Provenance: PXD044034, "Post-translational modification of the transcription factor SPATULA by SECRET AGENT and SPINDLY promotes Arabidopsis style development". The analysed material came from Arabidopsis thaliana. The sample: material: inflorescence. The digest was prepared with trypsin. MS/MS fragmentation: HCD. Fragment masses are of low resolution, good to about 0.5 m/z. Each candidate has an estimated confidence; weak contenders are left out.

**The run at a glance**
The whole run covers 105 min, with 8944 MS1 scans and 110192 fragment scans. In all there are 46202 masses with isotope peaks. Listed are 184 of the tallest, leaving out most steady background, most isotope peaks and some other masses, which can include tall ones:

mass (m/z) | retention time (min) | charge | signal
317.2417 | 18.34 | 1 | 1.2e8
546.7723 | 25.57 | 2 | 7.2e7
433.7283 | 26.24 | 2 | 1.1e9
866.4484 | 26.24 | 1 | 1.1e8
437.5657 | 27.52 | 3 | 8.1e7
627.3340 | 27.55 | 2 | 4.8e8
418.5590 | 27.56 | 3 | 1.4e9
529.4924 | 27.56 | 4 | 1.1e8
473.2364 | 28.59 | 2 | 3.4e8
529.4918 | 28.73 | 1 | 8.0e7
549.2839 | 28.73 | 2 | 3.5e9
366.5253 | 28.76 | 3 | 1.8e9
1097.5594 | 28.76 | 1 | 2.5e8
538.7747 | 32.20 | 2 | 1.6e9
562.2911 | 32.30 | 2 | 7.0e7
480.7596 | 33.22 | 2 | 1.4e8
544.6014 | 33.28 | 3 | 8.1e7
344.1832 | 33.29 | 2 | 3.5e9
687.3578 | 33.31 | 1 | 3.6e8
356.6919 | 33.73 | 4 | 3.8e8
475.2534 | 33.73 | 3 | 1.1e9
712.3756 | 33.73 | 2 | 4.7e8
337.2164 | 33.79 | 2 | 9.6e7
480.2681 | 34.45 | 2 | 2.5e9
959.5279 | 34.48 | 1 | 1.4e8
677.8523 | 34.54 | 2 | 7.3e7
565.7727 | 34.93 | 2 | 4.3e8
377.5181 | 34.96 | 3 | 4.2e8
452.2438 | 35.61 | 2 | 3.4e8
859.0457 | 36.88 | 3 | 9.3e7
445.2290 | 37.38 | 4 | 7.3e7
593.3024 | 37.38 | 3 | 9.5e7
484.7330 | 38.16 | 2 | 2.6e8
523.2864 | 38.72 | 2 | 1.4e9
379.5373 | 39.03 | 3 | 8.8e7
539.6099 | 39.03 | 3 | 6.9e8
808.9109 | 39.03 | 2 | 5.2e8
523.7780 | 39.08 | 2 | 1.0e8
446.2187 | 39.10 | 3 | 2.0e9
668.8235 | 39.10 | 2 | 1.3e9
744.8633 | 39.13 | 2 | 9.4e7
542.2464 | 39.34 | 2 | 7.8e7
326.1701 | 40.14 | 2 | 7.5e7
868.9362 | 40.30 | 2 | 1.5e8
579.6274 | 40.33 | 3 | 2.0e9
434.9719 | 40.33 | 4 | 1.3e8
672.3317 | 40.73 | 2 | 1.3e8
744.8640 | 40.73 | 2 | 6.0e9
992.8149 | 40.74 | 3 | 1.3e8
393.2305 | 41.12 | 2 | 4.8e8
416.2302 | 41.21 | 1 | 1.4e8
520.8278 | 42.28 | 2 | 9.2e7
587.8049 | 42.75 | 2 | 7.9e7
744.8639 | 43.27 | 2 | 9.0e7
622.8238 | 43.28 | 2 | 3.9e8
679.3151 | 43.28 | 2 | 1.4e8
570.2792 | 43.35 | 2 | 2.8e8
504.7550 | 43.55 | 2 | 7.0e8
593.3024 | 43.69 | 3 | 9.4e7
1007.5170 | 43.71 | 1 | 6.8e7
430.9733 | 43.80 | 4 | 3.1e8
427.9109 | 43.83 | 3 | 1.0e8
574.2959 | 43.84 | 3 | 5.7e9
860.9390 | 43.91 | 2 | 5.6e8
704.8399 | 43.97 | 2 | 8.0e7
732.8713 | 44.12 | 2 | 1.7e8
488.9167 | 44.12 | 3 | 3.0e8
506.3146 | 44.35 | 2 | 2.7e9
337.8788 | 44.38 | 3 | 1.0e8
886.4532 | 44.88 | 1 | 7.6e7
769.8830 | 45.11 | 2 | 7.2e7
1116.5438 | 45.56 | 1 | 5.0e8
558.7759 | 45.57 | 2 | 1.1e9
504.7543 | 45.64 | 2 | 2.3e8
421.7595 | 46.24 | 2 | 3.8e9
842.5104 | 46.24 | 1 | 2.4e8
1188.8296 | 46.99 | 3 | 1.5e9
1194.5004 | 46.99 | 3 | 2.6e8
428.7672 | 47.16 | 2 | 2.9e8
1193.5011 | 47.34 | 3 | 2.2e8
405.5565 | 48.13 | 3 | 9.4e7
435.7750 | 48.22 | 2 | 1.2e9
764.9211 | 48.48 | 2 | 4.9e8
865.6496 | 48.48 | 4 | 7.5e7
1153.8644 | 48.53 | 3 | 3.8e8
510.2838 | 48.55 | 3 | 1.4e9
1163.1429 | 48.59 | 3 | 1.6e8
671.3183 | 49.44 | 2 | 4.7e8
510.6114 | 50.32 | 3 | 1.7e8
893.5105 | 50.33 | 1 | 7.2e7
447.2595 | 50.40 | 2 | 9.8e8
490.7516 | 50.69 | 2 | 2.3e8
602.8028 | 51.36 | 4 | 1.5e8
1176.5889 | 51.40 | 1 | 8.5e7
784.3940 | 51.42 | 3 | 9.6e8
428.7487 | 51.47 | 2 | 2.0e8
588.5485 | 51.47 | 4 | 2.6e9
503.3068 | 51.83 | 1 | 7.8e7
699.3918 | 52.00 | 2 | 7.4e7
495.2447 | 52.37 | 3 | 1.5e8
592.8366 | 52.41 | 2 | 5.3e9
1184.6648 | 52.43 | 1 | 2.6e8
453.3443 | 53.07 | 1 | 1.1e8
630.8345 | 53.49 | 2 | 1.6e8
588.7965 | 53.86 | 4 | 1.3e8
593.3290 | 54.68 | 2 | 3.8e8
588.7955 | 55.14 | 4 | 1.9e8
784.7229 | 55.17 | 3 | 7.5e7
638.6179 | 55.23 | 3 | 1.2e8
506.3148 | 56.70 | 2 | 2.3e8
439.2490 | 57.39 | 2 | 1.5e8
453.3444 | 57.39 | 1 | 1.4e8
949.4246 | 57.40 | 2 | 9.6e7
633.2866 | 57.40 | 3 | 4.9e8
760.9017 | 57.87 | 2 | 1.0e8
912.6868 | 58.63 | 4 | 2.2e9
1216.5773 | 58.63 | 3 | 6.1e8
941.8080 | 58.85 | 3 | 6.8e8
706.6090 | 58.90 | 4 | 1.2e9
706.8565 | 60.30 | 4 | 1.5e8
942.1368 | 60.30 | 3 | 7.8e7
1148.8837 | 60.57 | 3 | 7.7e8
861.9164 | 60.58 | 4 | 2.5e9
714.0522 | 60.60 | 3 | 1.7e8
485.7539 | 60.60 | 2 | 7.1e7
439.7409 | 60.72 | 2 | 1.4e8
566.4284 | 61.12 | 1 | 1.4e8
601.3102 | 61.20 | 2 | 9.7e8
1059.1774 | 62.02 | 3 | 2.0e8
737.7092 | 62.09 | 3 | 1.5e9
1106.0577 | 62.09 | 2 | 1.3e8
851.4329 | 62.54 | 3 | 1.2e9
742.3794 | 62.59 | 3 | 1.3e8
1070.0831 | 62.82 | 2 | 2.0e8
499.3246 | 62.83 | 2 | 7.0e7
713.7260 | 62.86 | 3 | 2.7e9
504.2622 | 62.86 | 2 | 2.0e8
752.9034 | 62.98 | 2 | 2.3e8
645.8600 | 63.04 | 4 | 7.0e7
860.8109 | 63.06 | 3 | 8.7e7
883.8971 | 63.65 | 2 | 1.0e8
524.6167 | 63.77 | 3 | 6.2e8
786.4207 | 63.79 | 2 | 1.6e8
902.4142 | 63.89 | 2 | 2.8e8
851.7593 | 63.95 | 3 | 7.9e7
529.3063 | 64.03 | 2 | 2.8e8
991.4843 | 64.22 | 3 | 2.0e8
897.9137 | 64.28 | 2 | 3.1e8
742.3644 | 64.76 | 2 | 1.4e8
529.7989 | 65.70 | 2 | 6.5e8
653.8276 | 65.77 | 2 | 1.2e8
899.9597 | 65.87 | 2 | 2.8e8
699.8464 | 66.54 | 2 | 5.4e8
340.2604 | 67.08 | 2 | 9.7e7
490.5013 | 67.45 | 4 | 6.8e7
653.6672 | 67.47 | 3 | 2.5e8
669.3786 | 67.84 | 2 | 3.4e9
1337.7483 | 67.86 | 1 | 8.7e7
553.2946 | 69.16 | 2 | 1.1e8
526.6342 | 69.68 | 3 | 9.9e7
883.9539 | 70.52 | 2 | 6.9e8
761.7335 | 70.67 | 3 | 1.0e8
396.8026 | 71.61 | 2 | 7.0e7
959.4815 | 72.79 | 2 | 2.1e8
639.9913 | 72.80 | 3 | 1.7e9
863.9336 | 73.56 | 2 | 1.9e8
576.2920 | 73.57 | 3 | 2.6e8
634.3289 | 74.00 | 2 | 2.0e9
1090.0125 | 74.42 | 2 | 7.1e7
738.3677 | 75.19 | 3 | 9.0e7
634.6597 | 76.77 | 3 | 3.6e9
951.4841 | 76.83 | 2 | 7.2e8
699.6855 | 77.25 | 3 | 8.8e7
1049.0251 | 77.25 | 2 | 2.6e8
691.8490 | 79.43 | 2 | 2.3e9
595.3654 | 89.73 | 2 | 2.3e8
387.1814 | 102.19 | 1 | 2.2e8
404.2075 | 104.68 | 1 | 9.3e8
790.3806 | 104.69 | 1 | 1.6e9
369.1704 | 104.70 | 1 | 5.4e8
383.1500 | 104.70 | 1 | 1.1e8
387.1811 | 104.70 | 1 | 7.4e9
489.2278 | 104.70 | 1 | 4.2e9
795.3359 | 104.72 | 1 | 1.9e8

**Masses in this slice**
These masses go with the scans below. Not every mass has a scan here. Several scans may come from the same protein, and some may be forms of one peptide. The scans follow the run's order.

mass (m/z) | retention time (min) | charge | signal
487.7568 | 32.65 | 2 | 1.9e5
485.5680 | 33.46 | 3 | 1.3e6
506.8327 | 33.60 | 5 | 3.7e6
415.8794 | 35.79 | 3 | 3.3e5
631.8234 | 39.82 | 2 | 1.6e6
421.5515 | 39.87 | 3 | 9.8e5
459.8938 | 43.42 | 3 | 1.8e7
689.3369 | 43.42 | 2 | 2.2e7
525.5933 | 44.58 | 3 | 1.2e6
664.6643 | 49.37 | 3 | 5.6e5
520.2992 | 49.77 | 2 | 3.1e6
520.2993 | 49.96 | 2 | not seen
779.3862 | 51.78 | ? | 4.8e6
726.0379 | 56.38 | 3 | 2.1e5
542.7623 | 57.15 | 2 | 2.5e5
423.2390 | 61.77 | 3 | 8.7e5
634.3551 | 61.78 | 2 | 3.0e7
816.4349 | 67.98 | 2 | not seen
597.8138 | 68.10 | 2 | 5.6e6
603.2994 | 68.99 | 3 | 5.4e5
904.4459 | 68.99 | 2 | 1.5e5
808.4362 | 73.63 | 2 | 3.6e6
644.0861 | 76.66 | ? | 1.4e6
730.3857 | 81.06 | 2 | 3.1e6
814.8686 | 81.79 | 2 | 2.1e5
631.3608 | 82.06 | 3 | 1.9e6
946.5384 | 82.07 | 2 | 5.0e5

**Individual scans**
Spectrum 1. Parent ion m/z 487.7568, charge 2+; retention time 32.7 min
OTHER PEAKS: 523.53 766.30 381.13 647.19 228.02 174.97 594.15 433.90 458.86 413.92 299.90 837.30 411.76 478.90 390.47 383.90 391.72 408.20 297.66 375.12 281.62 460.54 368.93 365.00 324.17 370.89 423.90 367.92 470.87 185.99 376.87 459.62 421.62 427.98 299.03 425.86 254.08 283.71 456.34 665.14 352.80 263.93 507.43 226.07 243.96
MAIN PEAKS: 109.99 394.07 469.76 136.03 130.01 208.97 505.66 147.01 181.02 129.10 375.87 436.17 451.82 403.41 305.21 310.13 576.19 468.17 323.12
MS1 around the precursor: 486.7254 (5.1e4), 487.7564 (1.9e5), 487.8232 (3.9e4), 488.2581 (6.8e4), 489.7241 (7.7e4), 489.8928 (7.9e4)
Marked peaks: [(147.01, "y1 +K"), (310.13, "y2 +Y"), (381.13, "y3 +A"), (468.17, "y4 +S"), (766.30, "y7 +NLA"), (837.30, "y8 +A"), (208.97, "b2 +HA"), (323.12, "b3 +N"), (436.17, "b4 +L"), (594.15, "b6 +AS"), (129.10, "y1-H2O"), (130.01, "y1-NH3"), (576.19, "b6-H2O"), (647.19, "b7-H2O"), (181.02, "a2"), (478.90, "parent-H2O 2+"), (136.03, "imm. Y")]
Potential peptides:
  HANLASAYK 99%

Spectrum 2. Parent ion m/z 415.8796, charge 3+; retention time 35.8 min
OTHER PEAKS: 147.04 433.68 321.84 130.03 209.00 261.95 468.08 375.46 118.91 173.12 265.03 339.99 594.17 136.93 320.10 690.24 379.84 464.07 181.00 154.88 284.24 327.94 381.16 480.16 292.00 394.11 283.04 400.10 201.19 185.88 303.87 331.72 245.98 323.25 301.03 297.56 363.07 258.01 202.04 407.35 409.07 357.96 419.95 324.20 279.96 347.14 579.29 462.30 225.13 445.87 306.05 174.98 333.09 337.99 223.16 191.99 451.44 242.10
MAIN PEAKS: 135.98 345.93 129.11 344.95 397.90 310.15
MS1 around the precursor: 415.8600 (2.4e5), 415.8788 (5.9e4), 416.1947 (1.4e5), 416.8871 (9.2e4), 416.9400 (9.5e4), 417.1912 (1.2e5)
Relative to scan 1, the neutral mass is about 271.12 Da heavier. Recurring here: that scan's y1, y2 and y4. Shifted by that mass: scan 1's b2 to 480.16 (b5 here), b3 to 594.17 (b6 here).
Marked peaks: [(147.04, "y1 +K"), (310.15, "y2 +Y"), (468.08, "y4 +SA"), (409.07, "b4"), (480.16, "b5 +A"), (594.17, "b6 +N"), (433.68, "b9 2+ +LAS"), (129.11, "y1-H2O"), (173.12, "a2"), (135.98, "imm. Y")]
Potential peptides:
  AEAHANLASAYK 99%

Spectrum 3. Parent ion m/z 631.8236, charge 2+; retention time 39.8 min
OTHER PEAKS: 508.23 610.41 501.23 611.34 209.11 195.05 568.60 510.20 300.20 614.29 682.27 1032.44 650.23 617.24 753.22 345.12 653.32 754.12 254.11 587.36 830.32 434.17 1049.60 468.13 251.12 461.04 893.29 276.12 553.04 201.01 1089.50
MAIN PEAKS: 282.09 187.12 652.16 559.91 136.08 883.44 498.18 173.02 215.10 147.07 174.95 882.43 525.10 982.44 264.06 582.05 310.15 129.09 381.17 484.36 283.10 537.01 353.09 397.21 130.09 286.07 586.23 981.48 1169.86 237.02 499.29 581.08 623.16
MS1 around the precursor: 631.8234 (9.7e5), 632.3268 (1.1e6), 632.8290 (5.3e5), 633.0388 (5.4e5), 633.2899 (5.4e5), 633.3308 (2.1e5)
Marked peaks: [(147.07, "y1 +K"), (310.15, "y2 +Y"), (397.21, "y3 +S"), (498.18, "y4 +T"), (611.34, "y5 +I"), (682.27, "y6 +A"), (882.43, "y8 +EA"), (981.48, "y9 +V"), (559.91, "y10 2+ +H"), (282.09, "b3 +SGH"), (381.17, "b4 +V"), (510.20, "b5 +E"), (652.16, "b7 +AA"), (129.09, "y1-H2O"), (264.06, "b3-H2O"), (254.11, "a3"), (353.09, "a4"), (136.08, "imm. Y"), (653.32, "b7 isotope")]
Potential peptides:
  SGHVEAAITSYK 99%

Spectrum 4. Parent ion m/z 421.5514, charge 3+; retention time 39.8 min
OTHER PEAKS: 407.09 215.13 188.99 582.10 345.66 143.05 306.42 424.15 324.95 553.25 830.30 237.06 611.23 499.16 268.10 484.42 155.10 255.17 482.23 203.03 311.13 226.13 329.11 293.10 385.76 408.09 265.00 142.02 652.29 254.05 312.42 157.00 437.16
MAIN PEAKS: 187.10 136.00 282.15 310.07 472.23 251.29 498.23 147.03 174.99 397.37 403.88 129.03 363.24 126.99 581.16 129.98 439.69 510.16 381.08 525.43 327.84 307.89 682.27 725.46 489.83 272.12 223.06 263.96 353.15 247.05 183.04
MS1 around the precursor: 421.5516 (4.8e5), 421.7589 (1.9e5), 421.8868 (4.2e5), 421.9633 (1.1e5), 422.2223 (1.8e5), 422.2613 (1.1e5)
Same neutral mass as scan 3, at another charge and at about the same time. The peaks in common include that scan's b4, b5, b7, y1, y2, y4, y5 and y6.
Marked peaks: [(147.03, "y1 +K"), (310.07, "y2 +Y"), (498.23, "y4 +TS"), (611.23, "y5 +I"), (682.27, "y6 +A"), (381.08, "b4"), (510.16, "b5 +E"), (581.16, "b6 +A"), (652.29, "b7 +A"), (129.03, "y1-H2O"), (293.10, "y2-NH3"), (126.99, "b2-H2O"), (254.05, "a3"), (353.15, "a4"), (282.15, "b3 or b6-H2O 2+"), (136.00, "imm. Y"), (499.16, "y4 isotope"), (582.10, "b6 isotope")]
Potential peptides:
  SGHVEAAITSYK 99%

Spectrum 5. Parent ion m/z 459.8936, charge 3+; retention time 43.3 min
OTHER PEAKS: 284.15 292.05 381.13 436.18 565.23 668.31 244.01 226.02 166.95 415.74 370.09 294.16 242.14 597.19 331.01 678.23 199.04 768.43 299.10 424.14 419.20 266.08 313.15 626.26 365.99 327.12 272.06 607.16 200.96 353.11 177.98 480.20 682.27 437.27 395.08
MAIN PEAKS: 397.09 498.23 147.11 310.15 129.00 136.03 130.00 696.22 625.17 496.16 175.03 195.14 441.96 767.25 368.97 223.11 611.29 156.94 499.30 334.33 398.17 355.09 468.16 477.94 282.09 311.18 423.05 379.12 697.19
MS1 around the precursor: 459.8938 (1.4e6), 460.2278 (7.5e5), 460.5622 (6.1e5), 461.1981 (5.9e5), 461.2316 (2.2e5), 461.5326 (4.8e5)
Compared with scan 3, the neutral mass is about 115.03 Da heavier. Recurring here: scan 3's y1, y2, y4, y5 and y6. Shifted by that mass: that scan's b4 to 496.16 (b5 here), b5 to 625.17 (b6 here), b7 to 767.25 (b8 here).
Marked peaks: [(147.11, "y1 +K"), (310.15, "y2 +Y"), (498.23, "y4 +TS"), (611.29, "y5 +I"), (682.27, "y6 +A"), (441.96, "y8 2+ +EA"), (496.16, "b5"), (625.17, "b6 +E"), (313.15, "b6 2+"), (696.22, "b7 +A"), (767.25, "b8 +A"), (129.00, "y1-H2O"), (480.20, "y4-H2O"), (678.23, "b7-H2O"), (175.03, "a2"), (468.16, "a5"), (199.04, "b4 2+ or y3 2+"), (379.12, "b4-H2O or y3-H2O"), (397.09, "b4 or y3"), (607.16, "b6-H2O or b12-H2O 2+"), (136.03, "imm. Y"), (499.30, "y4 isotope"), (626.26, "b6 isotope"), (697.19, "b7 isotope"), (768.43, "b8 isotope")]
Potential peptides:
  DSGHVEAAITSYK 99%

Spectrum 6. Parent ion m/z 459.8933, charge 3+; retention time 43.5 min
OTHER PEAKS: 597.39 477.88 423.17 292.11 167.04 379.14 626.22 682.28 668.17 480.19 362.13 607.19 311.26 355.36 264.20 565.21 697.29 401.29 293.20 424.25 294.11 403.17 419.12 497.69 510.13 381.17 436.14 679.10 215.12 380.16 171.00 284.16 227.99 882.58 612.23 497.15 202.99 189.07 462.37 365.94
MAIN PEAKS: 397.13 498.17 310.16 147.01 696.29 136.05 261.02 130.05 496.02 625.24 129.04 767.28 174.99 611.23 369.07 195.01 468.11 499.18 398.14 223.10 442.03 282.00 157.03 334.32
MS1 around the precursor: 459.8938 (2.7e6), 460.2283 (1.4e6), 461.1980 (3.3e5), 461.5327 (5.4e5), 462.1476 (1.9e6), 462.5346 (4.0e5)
Same precursor as scan 5 and at about the same time. The peaks in common include that scan's b6, b7, b8, y1, y2, y4, y5 and y6.
Marked peaks: [(147.01, "y1 +K"), (310.16, "y2 +Y"), (498.17, "y4 +TS"), (611.23, "y5 +I"), (682.28, "y6 +A"), (882.58, "y8 +EA"), (202.99, "b2 +DS"), (496.02, "b5 +GHV"), (625.24, "b6 +E"), (696.29, "b7 +A"), (767.28, "b8 +A"), (129.04, "y1-H2O"), (130.05, "y1-NH3"), (292.11, "y2-H2O"), (480.19, "y4-H2O"), (174.99, "a2"), (369.07, "a4"), (379.14, "y3-H2O or b4-H2O"), (397.13, "y3 or b4"), (607.19, "b6-H2O or b12-H2O 2+"), (136.05, "imm. Y"), (497.15, "b5 isotope"), (499.18, "y4 isotope"), (612.23, "y5 isotope"), (626.22, "b6 isotope"), (697.29, "b7 isotope")]
Potential peptides:
  DSGHVEAAITSYK 99%

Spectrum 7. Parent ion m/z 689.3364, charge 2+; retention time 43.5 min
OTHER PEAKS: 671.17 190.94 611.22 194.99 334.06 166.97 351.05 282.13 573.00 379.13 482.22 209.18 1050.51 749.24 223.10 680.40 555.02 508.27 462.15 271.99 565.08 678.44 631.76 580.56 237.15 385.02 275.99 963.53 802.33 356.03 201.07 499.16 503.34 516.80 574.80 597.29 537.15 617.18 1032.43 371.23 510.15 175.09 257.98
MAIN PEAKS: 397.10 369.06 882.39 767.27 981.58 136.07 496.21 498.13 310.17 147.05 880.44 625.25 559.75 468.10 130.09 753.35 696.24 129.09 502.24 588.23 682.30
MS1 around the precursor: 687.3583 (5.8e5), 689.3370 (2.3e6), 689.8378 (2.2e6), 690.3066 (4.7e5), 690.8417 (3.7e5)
The same neutral mass as scan 6, in a different charge state and at about the same time. Recurring here: scan 6's b7, b8, y1, y2, y4, y5, y6 and y8.
Marked peaks: [(147.05, "y1 +K"), (310.17, "y2 +Y"), (498.13, "y4 +TS"), (611.22, "y5 +I"), (682.30, "y6 +A"), (753.35, "y7 +A"), (882.39, "y8 +E"), (981.58, "y9 +V"), (559.75, "y10 2+ +H"), (588.23, "y11 2+ +G"), (631.76, "y12 2+ +S"), (496.21, "b5"), (625.25, "b6 +E"), (696.24, "b7 +A"), (767.27, "b8 +A"), (880.44, "b9 +I"), (129.09, "y1-H2O"), (130.09, "y1-NH3"), (749.24, "b8-H2O"), (1050.51, "b11-H2O"), (175.09, "a2"), (369.06, "a4"), (468.10, "a5"), (597.29, "a6"), (397.10, "b4 or y3"), (680.40, "parent-H2O 2+"), (136.07, "imm. Y"), (499.16, "y4 isotope")]
Potential peptides:
  DSGHVEAAITSYK 99%

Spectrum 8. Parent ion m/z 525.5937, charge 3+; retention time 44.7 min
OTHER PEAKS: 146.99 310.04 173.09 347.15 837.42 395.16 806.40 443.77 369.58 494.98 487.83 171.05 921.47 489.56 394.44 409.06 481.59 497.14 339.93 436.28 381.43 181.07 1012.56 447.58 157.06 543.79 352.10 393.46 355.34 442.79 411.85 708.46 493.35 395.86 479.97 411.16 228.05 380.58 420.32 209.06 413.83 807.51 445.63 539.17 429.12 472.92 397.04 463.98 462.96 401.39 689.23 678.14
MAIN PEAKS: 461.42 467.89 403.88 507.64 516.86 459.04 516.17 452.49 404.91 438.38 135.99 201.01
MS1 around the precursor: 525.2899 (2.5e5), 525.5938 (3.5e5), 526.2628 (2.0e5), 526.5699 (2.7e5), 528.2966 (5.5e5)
Compared with scan 2, the neutral mass is about 329.14 Da heavier. Recurring here: that scan's y1, y2 and y4.
Marked peaks: [(146.99, "y1 +K"), (310.04, "y2 +Y"), (467.89, "y4 +SA"), (539.17, "y5 +A"), (837.42, "y8 +ANL"), (487.83, "y9 2+ +H"), (493.35, "y14 3+"), (369.58, "b7 2+"), (181.07, "b2-H2O"), (171.05, "a2"), (135.99, "imm. Y")]
Potential peptides:
  PTMAEAHANLASAYK 99%

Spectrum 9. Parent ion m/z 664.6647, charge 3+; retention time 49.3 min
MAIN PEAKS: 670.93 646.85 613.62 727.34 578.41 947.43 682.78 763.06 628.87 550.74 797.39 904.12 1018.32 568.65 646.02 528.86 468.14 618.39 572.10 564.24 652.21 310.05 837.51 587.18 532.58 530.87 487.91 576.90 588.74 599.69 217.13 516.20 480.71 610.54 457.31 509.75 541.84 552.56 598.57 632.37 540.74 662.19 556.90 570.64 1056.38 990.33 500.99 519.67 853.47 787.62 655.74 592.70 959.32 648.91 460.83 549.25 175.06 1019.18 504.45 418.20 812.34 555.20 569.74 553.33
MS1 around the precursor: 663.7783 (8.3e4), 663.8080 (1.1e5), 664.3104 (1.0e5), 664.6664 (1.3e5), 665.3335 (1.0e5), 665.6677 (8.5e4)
Relative to scan 8, this peptide measures about 417.21 Da heavier. The peaks in common include scan 8's y2, y4, y8 and y9 2+. Shifted by that mass, divided by the ion's charge: that scan's b7 2+ to 578.41 (b10 2+ here).
Marked peaks: [(310.05, "y2 +YK"), (468.14, "y4 +SA"), (652.21, "y6 +LA"), (837.51, "y8 +AN"), (487.91, "y9 2+ +H"), (787.62, "y15 2+"), (418.20, "b3 +NFR"), (947.43, "b8"), (1018.32, "b9 +A"), (509.75, "b9 2+"), (578.41, "b10 2+ +H"), (613.62, "b11 2+ +A"), (670.93, "b12 2+ +N"), (727.34, "b13 2+ +L"), (763.06, "b14 2+ +A"), (1019.18, "b9 isotope")]
Potential peptides:
  NFRPTMAEAHANLASAYK 99%

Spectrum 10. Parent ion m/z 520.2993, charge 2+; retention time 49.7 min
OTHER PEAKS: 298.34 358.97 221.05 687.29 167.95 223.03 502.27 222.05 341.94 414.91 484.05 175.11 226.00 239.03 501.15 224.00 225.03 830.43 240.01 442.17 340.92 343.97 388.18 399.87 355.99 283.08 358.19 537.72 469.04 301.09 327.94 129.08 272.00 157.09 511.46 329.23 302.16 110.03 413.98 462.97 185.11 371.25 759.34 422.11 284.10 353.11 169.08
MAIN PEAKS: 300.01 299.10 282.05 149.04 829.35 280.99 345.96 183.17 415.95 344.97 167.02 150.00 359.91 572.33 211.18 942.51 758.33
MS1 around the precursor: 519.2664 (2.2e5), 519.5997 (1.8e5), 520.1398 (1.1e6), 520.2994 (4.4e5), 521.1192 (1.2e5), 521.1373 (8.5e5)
Marked peaks: [(175.11, "y1 +R"), (388.18, "y3 +VN"), (501.15, "y4 +L"), (572.33, "y5 +A"), (687.29, "y6 +D"), (758.33, "y7 +A"), (829.35, "y8 +A"), (942.51, "y9 +L"), (211.18, "b2 +PL"), (282.05, "b3 +A"), (353.11, "b4 +A"), (157.09, "y1-H2O"), (272.00, "y2-NH3"), (183.17, "a2"), (759.34, "y7 isotope"), (830.43, "y8 isotope")]
Potential peptides:
  PLAADALVNR 99%

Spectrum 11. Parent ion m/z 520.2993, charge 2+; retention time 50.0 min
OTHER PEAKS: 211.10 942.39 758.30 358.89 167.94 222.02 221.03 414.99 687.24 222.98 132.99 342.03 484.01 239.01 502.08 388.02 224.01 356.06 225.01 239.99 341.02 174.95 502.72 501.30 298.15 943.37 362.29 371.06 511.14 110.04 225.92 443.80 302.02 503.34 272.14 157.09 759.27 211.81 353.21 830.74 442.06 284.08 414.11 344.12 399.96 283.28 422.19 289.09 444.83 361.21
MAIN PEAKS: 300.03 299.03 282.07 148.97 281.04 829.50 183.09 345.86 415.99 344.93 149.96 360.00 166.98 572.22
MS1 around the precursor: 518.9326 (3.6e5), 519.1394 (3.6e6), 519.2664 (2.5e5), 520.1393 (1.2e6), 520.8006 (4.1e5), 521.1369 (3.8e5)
The same precursor as scan 10 and at about the same time. Recurring here: scan 10's y1, y3, y4, y5, y6, y7, y8 and y9.
Marked peaks: [(174.95, "y1 +R"), (289.09, "y2 +N"), (388.02, "y3 +V"), (501.30, "y4 +L"), (572.22, "y5 +A"), (687.24, "y6 +D"), (344.12, "y6 2+"), (758.30, "y7 +A"), (829.50, "y8 +A"), (414.99, "y8 2+"), (942.39, "y9 +L"), (211.10, "b2 +PL"), (282.07, "b3 +A"), (353.21, "b4 +A"), (157.09, "y1-H2O"), (183.09, "a2"), (759.27, "y7 isotope"), (943.37, "y9 isotope")]
Potential peptides:
  PLAADALVNR 99%

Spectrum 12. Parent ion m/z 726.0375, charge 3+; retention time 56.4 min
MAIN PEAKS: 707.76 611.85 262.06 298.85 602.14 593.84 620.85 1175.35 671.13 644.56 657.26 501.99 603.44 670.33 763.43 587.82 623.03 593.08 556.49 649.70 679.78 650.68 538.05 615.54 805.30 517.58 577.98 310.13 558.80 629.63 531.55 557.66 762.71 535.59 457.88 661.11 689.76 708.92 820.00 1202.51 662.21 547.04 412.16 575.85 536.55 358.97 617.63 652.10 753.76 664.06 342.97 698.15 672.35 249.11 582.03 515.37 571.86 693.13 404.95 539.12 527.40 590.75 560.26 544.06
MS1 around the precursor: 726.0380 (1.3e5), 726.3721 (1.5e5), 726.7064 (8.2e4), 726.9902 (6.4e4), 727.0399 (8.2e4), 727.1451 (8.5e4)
Marked peaks: [(310.13, "y2 +YK"), (587.82, "y11 2+"), (501.99, "b9 2+"), (1202.51, "b11 +EA"), (670.33, "b12 2+ +H"), (602.14, "b11 2+ or b5")]
Potential peptides:
  AINFRPTMAEAHANLASAYK 30%

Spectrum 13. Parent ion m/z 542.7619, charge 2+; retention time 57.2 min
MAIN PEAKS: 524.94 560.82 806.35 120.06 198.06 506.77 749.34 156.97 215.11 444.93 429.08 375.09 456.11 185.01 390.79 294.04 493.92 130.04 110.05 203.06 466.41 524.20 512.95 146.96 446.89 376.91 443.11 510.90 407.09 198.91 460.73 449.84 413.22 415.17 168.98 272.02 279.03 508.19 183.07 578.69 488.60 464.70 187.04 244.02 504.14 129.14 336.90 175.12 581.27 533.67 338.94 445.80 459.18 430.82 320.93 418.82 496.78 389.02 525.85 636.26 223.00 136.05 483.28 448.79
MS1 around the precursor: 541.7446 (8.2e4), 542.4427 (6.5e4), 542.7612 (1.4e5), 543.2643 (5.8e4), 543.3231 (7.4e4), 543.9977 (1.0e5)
Marked peaks: [(146.96, "y1 +K"), (294.04, "y2 +F"), (407.09, "y3 +L"), (581.27, "y5 +SS"), (749.34, "y7 +PA"), (375.09, "y7 2+"), (806.35, "y8 +G"), (279.03, "b2 +MM[Oxidation]"), (504.14, "b5 +GPA"), (533.67, "parent-H2O 2+"), (120.06, "imm. F")]
Potential peptides:
  MM[Oxidation]GPASSLFK 60%
  M[Oxidation]MGPASSLFK 35%
Too few site-determining ions to place the modification firmly.

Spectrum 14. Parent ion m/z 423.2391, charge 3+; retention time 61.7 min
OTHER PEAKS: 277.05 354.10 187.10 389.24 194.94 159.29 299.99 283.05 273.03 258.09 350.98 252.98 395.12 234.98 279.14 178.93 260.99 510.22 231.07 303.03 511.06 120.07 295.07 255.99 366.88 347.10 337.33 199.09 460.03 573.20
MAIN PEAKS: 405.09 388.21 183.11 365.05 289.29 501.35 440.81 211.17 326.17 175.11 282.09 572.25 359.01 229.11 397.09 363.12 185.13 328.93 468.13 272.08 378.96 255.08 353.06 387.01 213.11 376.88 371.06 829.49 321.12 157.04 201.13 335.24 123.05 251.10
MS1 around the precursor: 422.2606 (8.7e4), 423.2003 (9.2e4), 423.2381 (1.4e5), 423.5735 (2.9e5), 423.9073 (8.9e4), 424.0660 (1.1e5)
Against scan 10, this peptide measures about 228.11 Da heavier. Recurring here: scan 10's y1, y3, y4, y5 and y8. Shifted by that mass: scan 10's b3 to 510.22 (b5 here).
Marked peaks: [(175.11, "y1 +R"), (289.29, "y2 +N"), (388.21, "y3 +V"), (501.35, "y4 +L"), (572.25, "y5 +A"), (829.49, "y8 +AAD"), (229.11, "b2 +ID"), (326.17, "b3 +P"), (510.22, "b5 +LA"), (440.81, "b9 2+"), (282.09, "b6-H2O 2+"), (201.13, "a2"), (389.24, "y3 isotope"), (573.20, "y5 isotope")]
Potential peptides:
  IDPLAADALVNR 99%

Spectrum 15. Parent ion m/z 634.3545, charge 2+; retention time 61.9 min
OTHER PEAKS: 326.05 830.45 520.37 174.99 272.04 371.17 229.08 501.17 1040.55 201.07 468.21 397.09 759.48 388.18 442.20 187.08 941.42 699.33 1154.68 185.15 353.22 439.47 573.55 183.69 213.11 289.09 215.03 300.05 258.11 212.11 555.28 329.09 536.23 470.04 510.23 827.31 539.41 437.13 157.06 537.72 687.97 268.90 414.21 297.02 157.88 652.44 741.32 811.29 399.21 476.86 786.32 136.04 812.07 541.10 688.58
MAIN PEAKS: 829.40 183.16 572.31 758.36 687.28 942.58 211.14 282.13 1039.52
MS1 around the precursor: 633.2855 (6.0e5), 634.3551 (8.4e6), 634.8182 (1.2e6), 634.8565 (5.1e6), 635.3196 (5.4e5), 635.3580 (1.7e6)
Same neutral mass as scan 14, in a different charge state and at about the same time. Recurring here: scan 14's b3, b5, y1, y2, y3, y4, y5 and y8.
Marked peaks: [(174.99, "y1 +R"), (289.09, "y2 +N"), (388.18, "y3 +V"), (501.17, "y4 +L"), (572.31, "y5 +A"), (687.28, "y6 +D"), (758.36, "y7 +A"), (829.40, "y8 +A"), (942.58, "y9 +L"), (1039.52, "y10 +P"), (520.37, "y10 2+"), (1154.68, "y11 +D"), (229.08, "b2 +ID"), (326.05, "b3 +P"), (510.23, "b5 +LA"), (157.06, "y1-H2O"), (272.04, "y2-NH3"), (371.17, "y3-NH3"), (555.28, "y5-NH3"), (741.32, "y7-NH3"), (211.14, "b2-H2O"), (201.07, "a2"), (759.48, "y7 isotope"), (830.45, "y8 isotope"), (1040.55, "y10 isotope")]
Potential peptides:
  IDPLAADALVNR 99%

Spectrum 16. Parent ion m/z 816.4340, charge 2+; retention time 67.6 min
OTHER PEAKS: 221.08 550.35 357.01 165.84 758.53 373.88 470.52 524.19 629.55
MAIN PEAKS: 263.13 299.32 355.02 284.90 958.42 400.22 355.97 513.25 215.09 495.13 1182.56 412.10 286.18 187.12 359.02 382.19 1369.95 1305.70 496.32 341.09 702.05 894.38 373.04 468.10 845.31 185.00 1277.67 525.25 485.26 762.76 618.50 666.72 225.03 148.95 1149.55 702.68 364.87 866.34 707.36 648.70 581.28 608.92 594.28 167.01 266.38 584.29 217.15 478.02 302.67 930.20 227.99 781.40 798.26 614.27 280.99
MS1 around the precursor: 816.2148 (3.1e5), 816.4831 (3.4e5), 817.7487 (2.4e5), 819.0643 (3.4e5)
Marked peaks: [(165.84, "y1 +F"), (263.13, "y2 +P"), (284.90, "b2 +RQ"), (845.31, "b7"), (958.42, "b8 +L"), (373.04, "y3-H2O"), (495.13, "b4-NH3")]
Potential peptides:
  RQINM[Oxidation]SVLPSVQPF 35%

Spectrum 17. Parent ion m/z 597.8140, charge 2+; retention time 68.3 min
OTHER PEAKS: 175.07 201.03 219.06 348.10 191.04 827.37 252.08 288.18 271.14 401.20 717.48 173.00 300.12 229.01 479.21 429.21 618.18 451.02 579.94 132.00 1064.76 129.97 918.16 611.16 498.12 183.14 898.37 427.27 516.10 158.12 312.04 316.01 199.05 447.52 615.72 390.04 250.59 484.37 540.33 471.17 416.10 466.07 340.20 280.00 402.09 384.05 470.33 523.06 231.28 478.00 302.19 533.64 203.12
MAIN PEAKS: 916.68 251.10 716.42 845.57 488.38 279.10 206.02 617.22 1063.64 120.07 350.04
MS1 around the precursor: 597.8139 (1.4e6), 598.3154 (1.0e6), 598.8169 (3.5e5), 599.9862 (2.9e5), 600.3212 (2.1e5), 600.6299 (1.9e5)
Marked peaks: [(175.07, "y1 +R"), (288.18, "y2 +I"), (401.20, "y3 +I"), (488.38, "y4 +S"), (617.22, "y5 +E"), (716.42, "y6 +V"), (845.57, "y7 +E"), (916.68, "y8 +A"), (1063.64, "y9 +F"), (279.10, "b2 +MF"), (350.04, "b3 +A"), (479.21, "b4 +E"), (158.12, "y1-NH3"), (271.14, "y2-NH3"), (470.33, "y4-H2O"), (827.37, "y7-H2O"), (251.10, "a2"), (120.07, "imm. F"), (618.18, "y5 isotope"), (717.48, "y6 isotope"), (1064.76, "y9 isotope")]
Potential peptides:
  MFAEVESIIR 99%

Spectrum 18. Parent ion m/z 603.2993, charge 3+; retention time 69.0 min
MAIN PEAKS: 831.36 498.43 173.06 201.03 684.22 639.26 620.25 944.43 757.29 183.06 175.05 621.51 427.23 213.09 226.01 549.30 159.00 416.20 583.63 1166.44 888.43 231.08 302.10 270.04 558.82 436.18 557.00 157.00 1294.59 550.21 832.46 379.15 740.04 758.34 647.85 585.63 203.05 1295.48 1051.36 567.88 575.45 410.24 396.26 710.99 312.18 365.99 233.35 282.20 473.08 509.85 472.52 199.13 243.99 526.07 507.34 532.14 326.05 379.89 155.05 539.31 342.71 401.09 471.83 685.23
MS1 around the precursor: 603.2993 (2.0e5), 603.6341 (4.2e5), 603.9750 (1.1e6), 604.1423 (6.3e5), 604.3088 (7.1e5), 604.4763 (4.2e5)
Marked peaks: [(175.05, "y1 +R"), (436.18, "y3 +NF"), (549.30, "y4 +I"), (620.25, "y5 +A"), (888.43, "y7 +MH"), (1166.44, "y9 +DY"), (583.63, "y9 2+"), (1294.59, "y10 +Q"), (647.85, "y10 2+"), (740.04, "y12 2+ +AI"), (201.03, "b2 +VT"), (401.09, "b4 +EA"), (157.00, "y1-H2O"), (532.14, "y4-NH3"), (183.06, "b2-H2O"), (173.06, "a2"), (302.10, "a3"), (379.15, "b7 2+ or y6 2+"), (526.07, "b9 2+ or y8 2+"), (757.29, "y6 or b7"), (1051.36, "b9 or y8"), (1295.48, "y10 isotope")]
Potential peptides:
  VTEAIQDYMHAINFR 99%

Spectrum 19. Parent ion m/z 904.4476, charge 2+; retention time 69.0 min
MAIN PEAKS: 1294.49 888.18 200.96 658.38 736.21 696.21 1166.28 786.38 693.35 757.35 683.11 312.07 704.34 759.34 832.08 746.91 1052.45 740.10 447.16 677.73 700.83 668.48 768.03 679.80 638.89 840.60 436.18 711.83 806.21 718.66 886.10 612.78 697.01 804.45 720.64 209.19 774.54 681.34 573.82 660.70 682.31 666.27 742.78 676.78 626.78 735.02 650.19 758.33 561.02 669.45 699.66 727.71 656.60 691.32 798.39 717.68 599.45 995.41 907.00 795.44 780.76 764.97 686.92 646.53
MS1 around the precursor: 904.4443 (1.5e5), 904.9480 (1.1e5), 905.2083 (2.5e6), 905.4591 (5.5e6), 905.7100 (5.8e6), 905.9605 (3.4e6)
The same neutral mass as scan 18, at another charge and at about the same time. The peaks in common include scan 18's b2, y3, y7, y9 and y10.
Marked peaks: [(436.18, "y3 +NFR"), (888.18, "y7"), (1166.28, "y9 +DY"), (1294.49, "y10 +Q"), (704.34, "y11 2+ +I"), (804.45, "y13 2+ +EA"), (200.96, "b2 +VT"), (312.07, "b3-H2O"), (757.35, "y6 or b7")]
Potential peptides:
  VTEAIQDYMHAINFR 98%

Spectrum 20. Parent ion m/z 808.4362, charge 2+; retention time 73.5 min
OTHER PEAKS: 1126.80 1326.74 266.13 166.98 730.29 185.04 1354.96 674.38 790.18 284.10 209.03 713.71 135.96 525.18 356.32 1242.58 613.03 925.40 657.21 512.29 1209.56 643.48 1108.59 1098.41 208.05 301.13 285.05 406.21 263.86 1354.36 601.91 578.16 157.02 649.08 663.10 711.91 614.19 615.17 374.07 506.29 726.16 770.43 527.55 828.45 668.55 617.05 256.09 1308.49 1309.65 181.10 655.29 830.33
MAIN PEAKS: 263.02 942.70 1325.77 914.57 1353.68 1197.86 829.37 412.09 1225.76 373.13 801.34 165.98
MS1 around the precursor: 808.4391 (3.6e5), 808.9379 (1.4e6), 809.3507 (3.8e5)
Marked peaks: [(165.98, "y1 +F"), (263.02, "y2 +P"), (674.38, "y6"), (512.29, "b4"), (643.48, "b5 +M"), (730.29, "b6 +S"), (829.37, "b7 +V"), (942.70, "b8 +L"), (1126.80, "b10 +PS"), (1225.76, "b11 +V"), (1353.68, "b12 +Q"), (373.13, "y3-H2O"), (657.21, "y6-NH3"), (770.43, "y7-NH3"), (925.40, "b8-NH3"), (1108.59, "b10-H2O"), (801.34, "a7"), (830.33, "b7 isotope")]
Potential peptides:
  RQINMSVLPSVQPF 99%

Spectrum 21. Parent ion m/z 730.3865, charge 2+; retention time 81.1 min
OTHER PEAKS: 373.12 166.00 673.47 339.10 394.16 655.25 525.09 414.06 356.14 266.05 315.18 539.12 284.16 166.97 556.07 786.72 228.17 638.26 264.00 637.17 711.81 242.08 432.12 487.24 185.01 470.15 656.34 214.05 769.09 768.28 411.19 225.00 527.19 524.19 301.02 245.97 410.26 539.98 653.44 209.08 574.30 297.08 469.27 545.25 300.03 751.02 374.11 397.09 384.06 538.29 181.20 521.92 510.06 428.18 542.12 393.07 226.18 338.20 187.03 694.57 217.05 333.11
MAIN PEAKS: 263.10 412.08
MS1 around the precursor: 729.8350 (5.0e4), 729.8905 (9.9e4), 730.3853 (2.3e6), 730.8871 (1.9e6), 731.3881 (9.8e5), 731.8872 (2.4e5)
Against scan 20, the neutral mass is about 156.10 Da lighter. The peaks in common include scan 20's y1 and y2. Shifted by that mass: that scan's b4 to 356.14 (b3 here), b5 to 487.24 (b4 here), b6 to 574.30 (b5 here), b7 to 673.47 (b6 here).
Marked peaks: [(166.00, "y1 +F"), (263.10, "y2 +P"), (242.08, "b2 +QI"), (356.14, "b3 +N"), (487.24, "b4 +M"), (574.30, "b5 +S"), (673.47, "b6 +V"), (373.12, "y3-H2O"), (225.00, "b2-NH3"), (338.20, "b3-H2O"), (339.10, "b3-NH3"), (469.27, "b4-H2O"), (470.15, "b4-NH3"), (655.25, "b6-H2O"), (214.05, "a2")]
Potential peptides:
  QINMSVLPSVQPF 98%

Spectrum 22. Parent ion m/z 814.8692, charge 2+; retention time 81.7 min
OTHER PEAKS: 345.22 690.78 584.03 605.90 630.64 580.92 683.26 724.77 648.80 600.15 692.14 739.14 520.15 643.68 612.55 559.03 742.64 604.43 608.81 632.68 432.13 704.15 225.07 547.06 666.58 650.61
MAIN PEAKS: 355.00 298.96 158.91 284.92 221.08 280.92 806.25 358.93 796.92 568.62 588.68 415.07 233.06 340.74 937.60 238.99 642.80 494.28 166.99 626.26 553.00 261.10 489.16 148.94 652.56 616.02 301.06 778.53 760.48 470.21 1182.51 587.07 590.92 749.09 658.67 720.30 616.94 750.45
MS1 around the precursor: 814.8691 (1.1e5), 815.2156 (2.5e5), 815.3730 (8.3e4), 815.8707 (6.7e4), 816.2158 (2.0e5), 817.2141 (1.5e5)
Marked peaks: [(494.28, "y4"), (652.56, "y6 +AS"), (937.60, "y9 +MGP"), (1182.51, "y11 +NM"), (261.10, "b2 +ME"), (692.14, "b5 +WNM"), (233.06, "a2"), (158.91, "imm. W")]
Potential peptides:
  MEWNMMGPASSLFK 80%

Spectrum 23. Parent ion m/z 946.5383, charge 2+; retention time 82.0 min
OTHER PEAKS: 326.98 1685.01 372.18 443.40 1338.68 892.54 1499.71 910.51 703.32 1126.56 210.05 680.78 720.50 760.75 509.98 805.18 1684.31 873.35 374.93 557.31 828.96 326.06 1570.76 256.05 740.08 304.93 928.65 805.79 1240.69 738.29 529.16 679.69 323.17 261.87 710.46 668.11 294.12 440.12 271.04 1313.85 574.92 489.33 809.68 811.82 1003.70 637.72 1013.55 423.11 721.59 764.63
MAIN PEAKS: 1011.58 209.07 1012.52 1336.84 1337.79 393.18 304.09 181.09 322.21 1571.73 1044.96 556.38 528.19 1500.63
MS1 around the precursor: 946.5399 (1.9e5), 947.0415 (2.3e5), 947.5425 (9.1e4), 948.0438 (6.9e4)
Marked peaks: [(1011.58, "y9"), (1126.56, "y10 +D"), (1336.84, "y12 +PI"), (1570.76, "y14 +AY"), (209.07, "b2 +HA"), (322.21, "b3 +I"), (393.18, "b4 +A"), (556.38, "b5 +Y"), (304.09, "b3-H2O"), (181.09, "a2"), (294.12, "a3"), (528.19, "a5"), (738.29, "a7"), (374.93, "y3 or b4-H2O"), (1499.71, "y13 or b14-H2O"), (557.31, "b5 isotope"), (1337.79, "y12 isotope")]
Potential peptides:
  HAIAYPIDPILALEISR 99%

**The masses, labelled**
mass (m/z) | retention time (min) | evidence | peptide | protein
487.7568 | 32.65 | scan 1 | HANLASAYK | SEC
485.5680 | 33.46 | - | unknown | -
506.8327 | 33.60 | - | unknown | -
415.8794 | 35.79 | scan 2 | AEAHANLASAYK | SEC
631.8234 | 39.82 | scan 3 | SGHVEAAITSYK | SEC
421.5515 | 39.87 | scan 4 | SGHVEAAITSYK | SEC
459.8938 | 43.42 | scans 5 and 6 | DSGHVEAAITSYK | SEC
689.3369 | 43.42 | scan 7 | DSGHVEAAITSYK | SEC
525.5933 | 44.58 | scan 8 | PTMAEAHANLASAYK | SEC
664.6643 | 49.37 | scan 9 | NFRPTMAEAHANLASAYK | SEC
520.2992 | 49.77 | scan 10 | PLAADALVNR | SEC
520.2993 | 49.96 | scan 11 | PLAADALVNR | SEC
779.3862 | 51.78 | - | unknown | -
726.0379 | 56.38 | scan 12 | AINFRPTMAEAHANLASAYK (only a guess) | SEC, if the peptide is right
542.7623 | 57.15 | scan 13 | MM[Oxidation]GPASSLFK (site uncertain) | SEC
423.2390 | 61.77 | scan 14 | IDPLAADALVNR | SEC
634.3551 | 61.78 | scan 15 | IDPLAADALVNR | SEC
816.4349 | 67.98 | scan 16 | RQINM[Oxidation]SVLPSVQPF (only a guess) | SEC, if the peptide is right
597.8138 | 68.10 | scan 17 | MFAEVESIIR | SEC
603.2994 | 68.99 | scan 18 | VTEAIQDYMHAINFR | SEC
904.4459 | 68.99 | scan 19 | VTEAIQDYMHAINFR | SEC
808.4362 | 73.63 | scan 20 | RQINMSVLPSVQPF | SEC
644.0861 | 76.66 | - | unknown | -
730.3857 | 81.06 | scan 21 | QINMSVLPSVQPF | SEC
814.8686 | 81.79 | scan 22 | MEWNMMGPASSLFK (uncertain) | SEC, if the peptide is right
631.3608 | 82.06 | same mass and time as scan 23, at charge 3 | HAIAYPIDPILALEISR | SEC
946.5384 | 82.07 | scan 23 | HAIAYPIDPILALEISR | SEC

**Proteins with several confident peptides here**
- Scans 1, 2, 3, 4, 5, 6, 7, 8, 9, 10, 11, 13, 14, 15, 17, 18, 19, 20, 21 and 23: 14 peptides of Probable UDP-N-acetylglucosamine--peptide N-acetylglucosaminyltransferase SEC (SEC, Q9M8Y0). These scans cover residues 374-383, 422-433, 443-485 and 517-557 of its 977 residues. Scans 12, 16 and 22 may belong here too.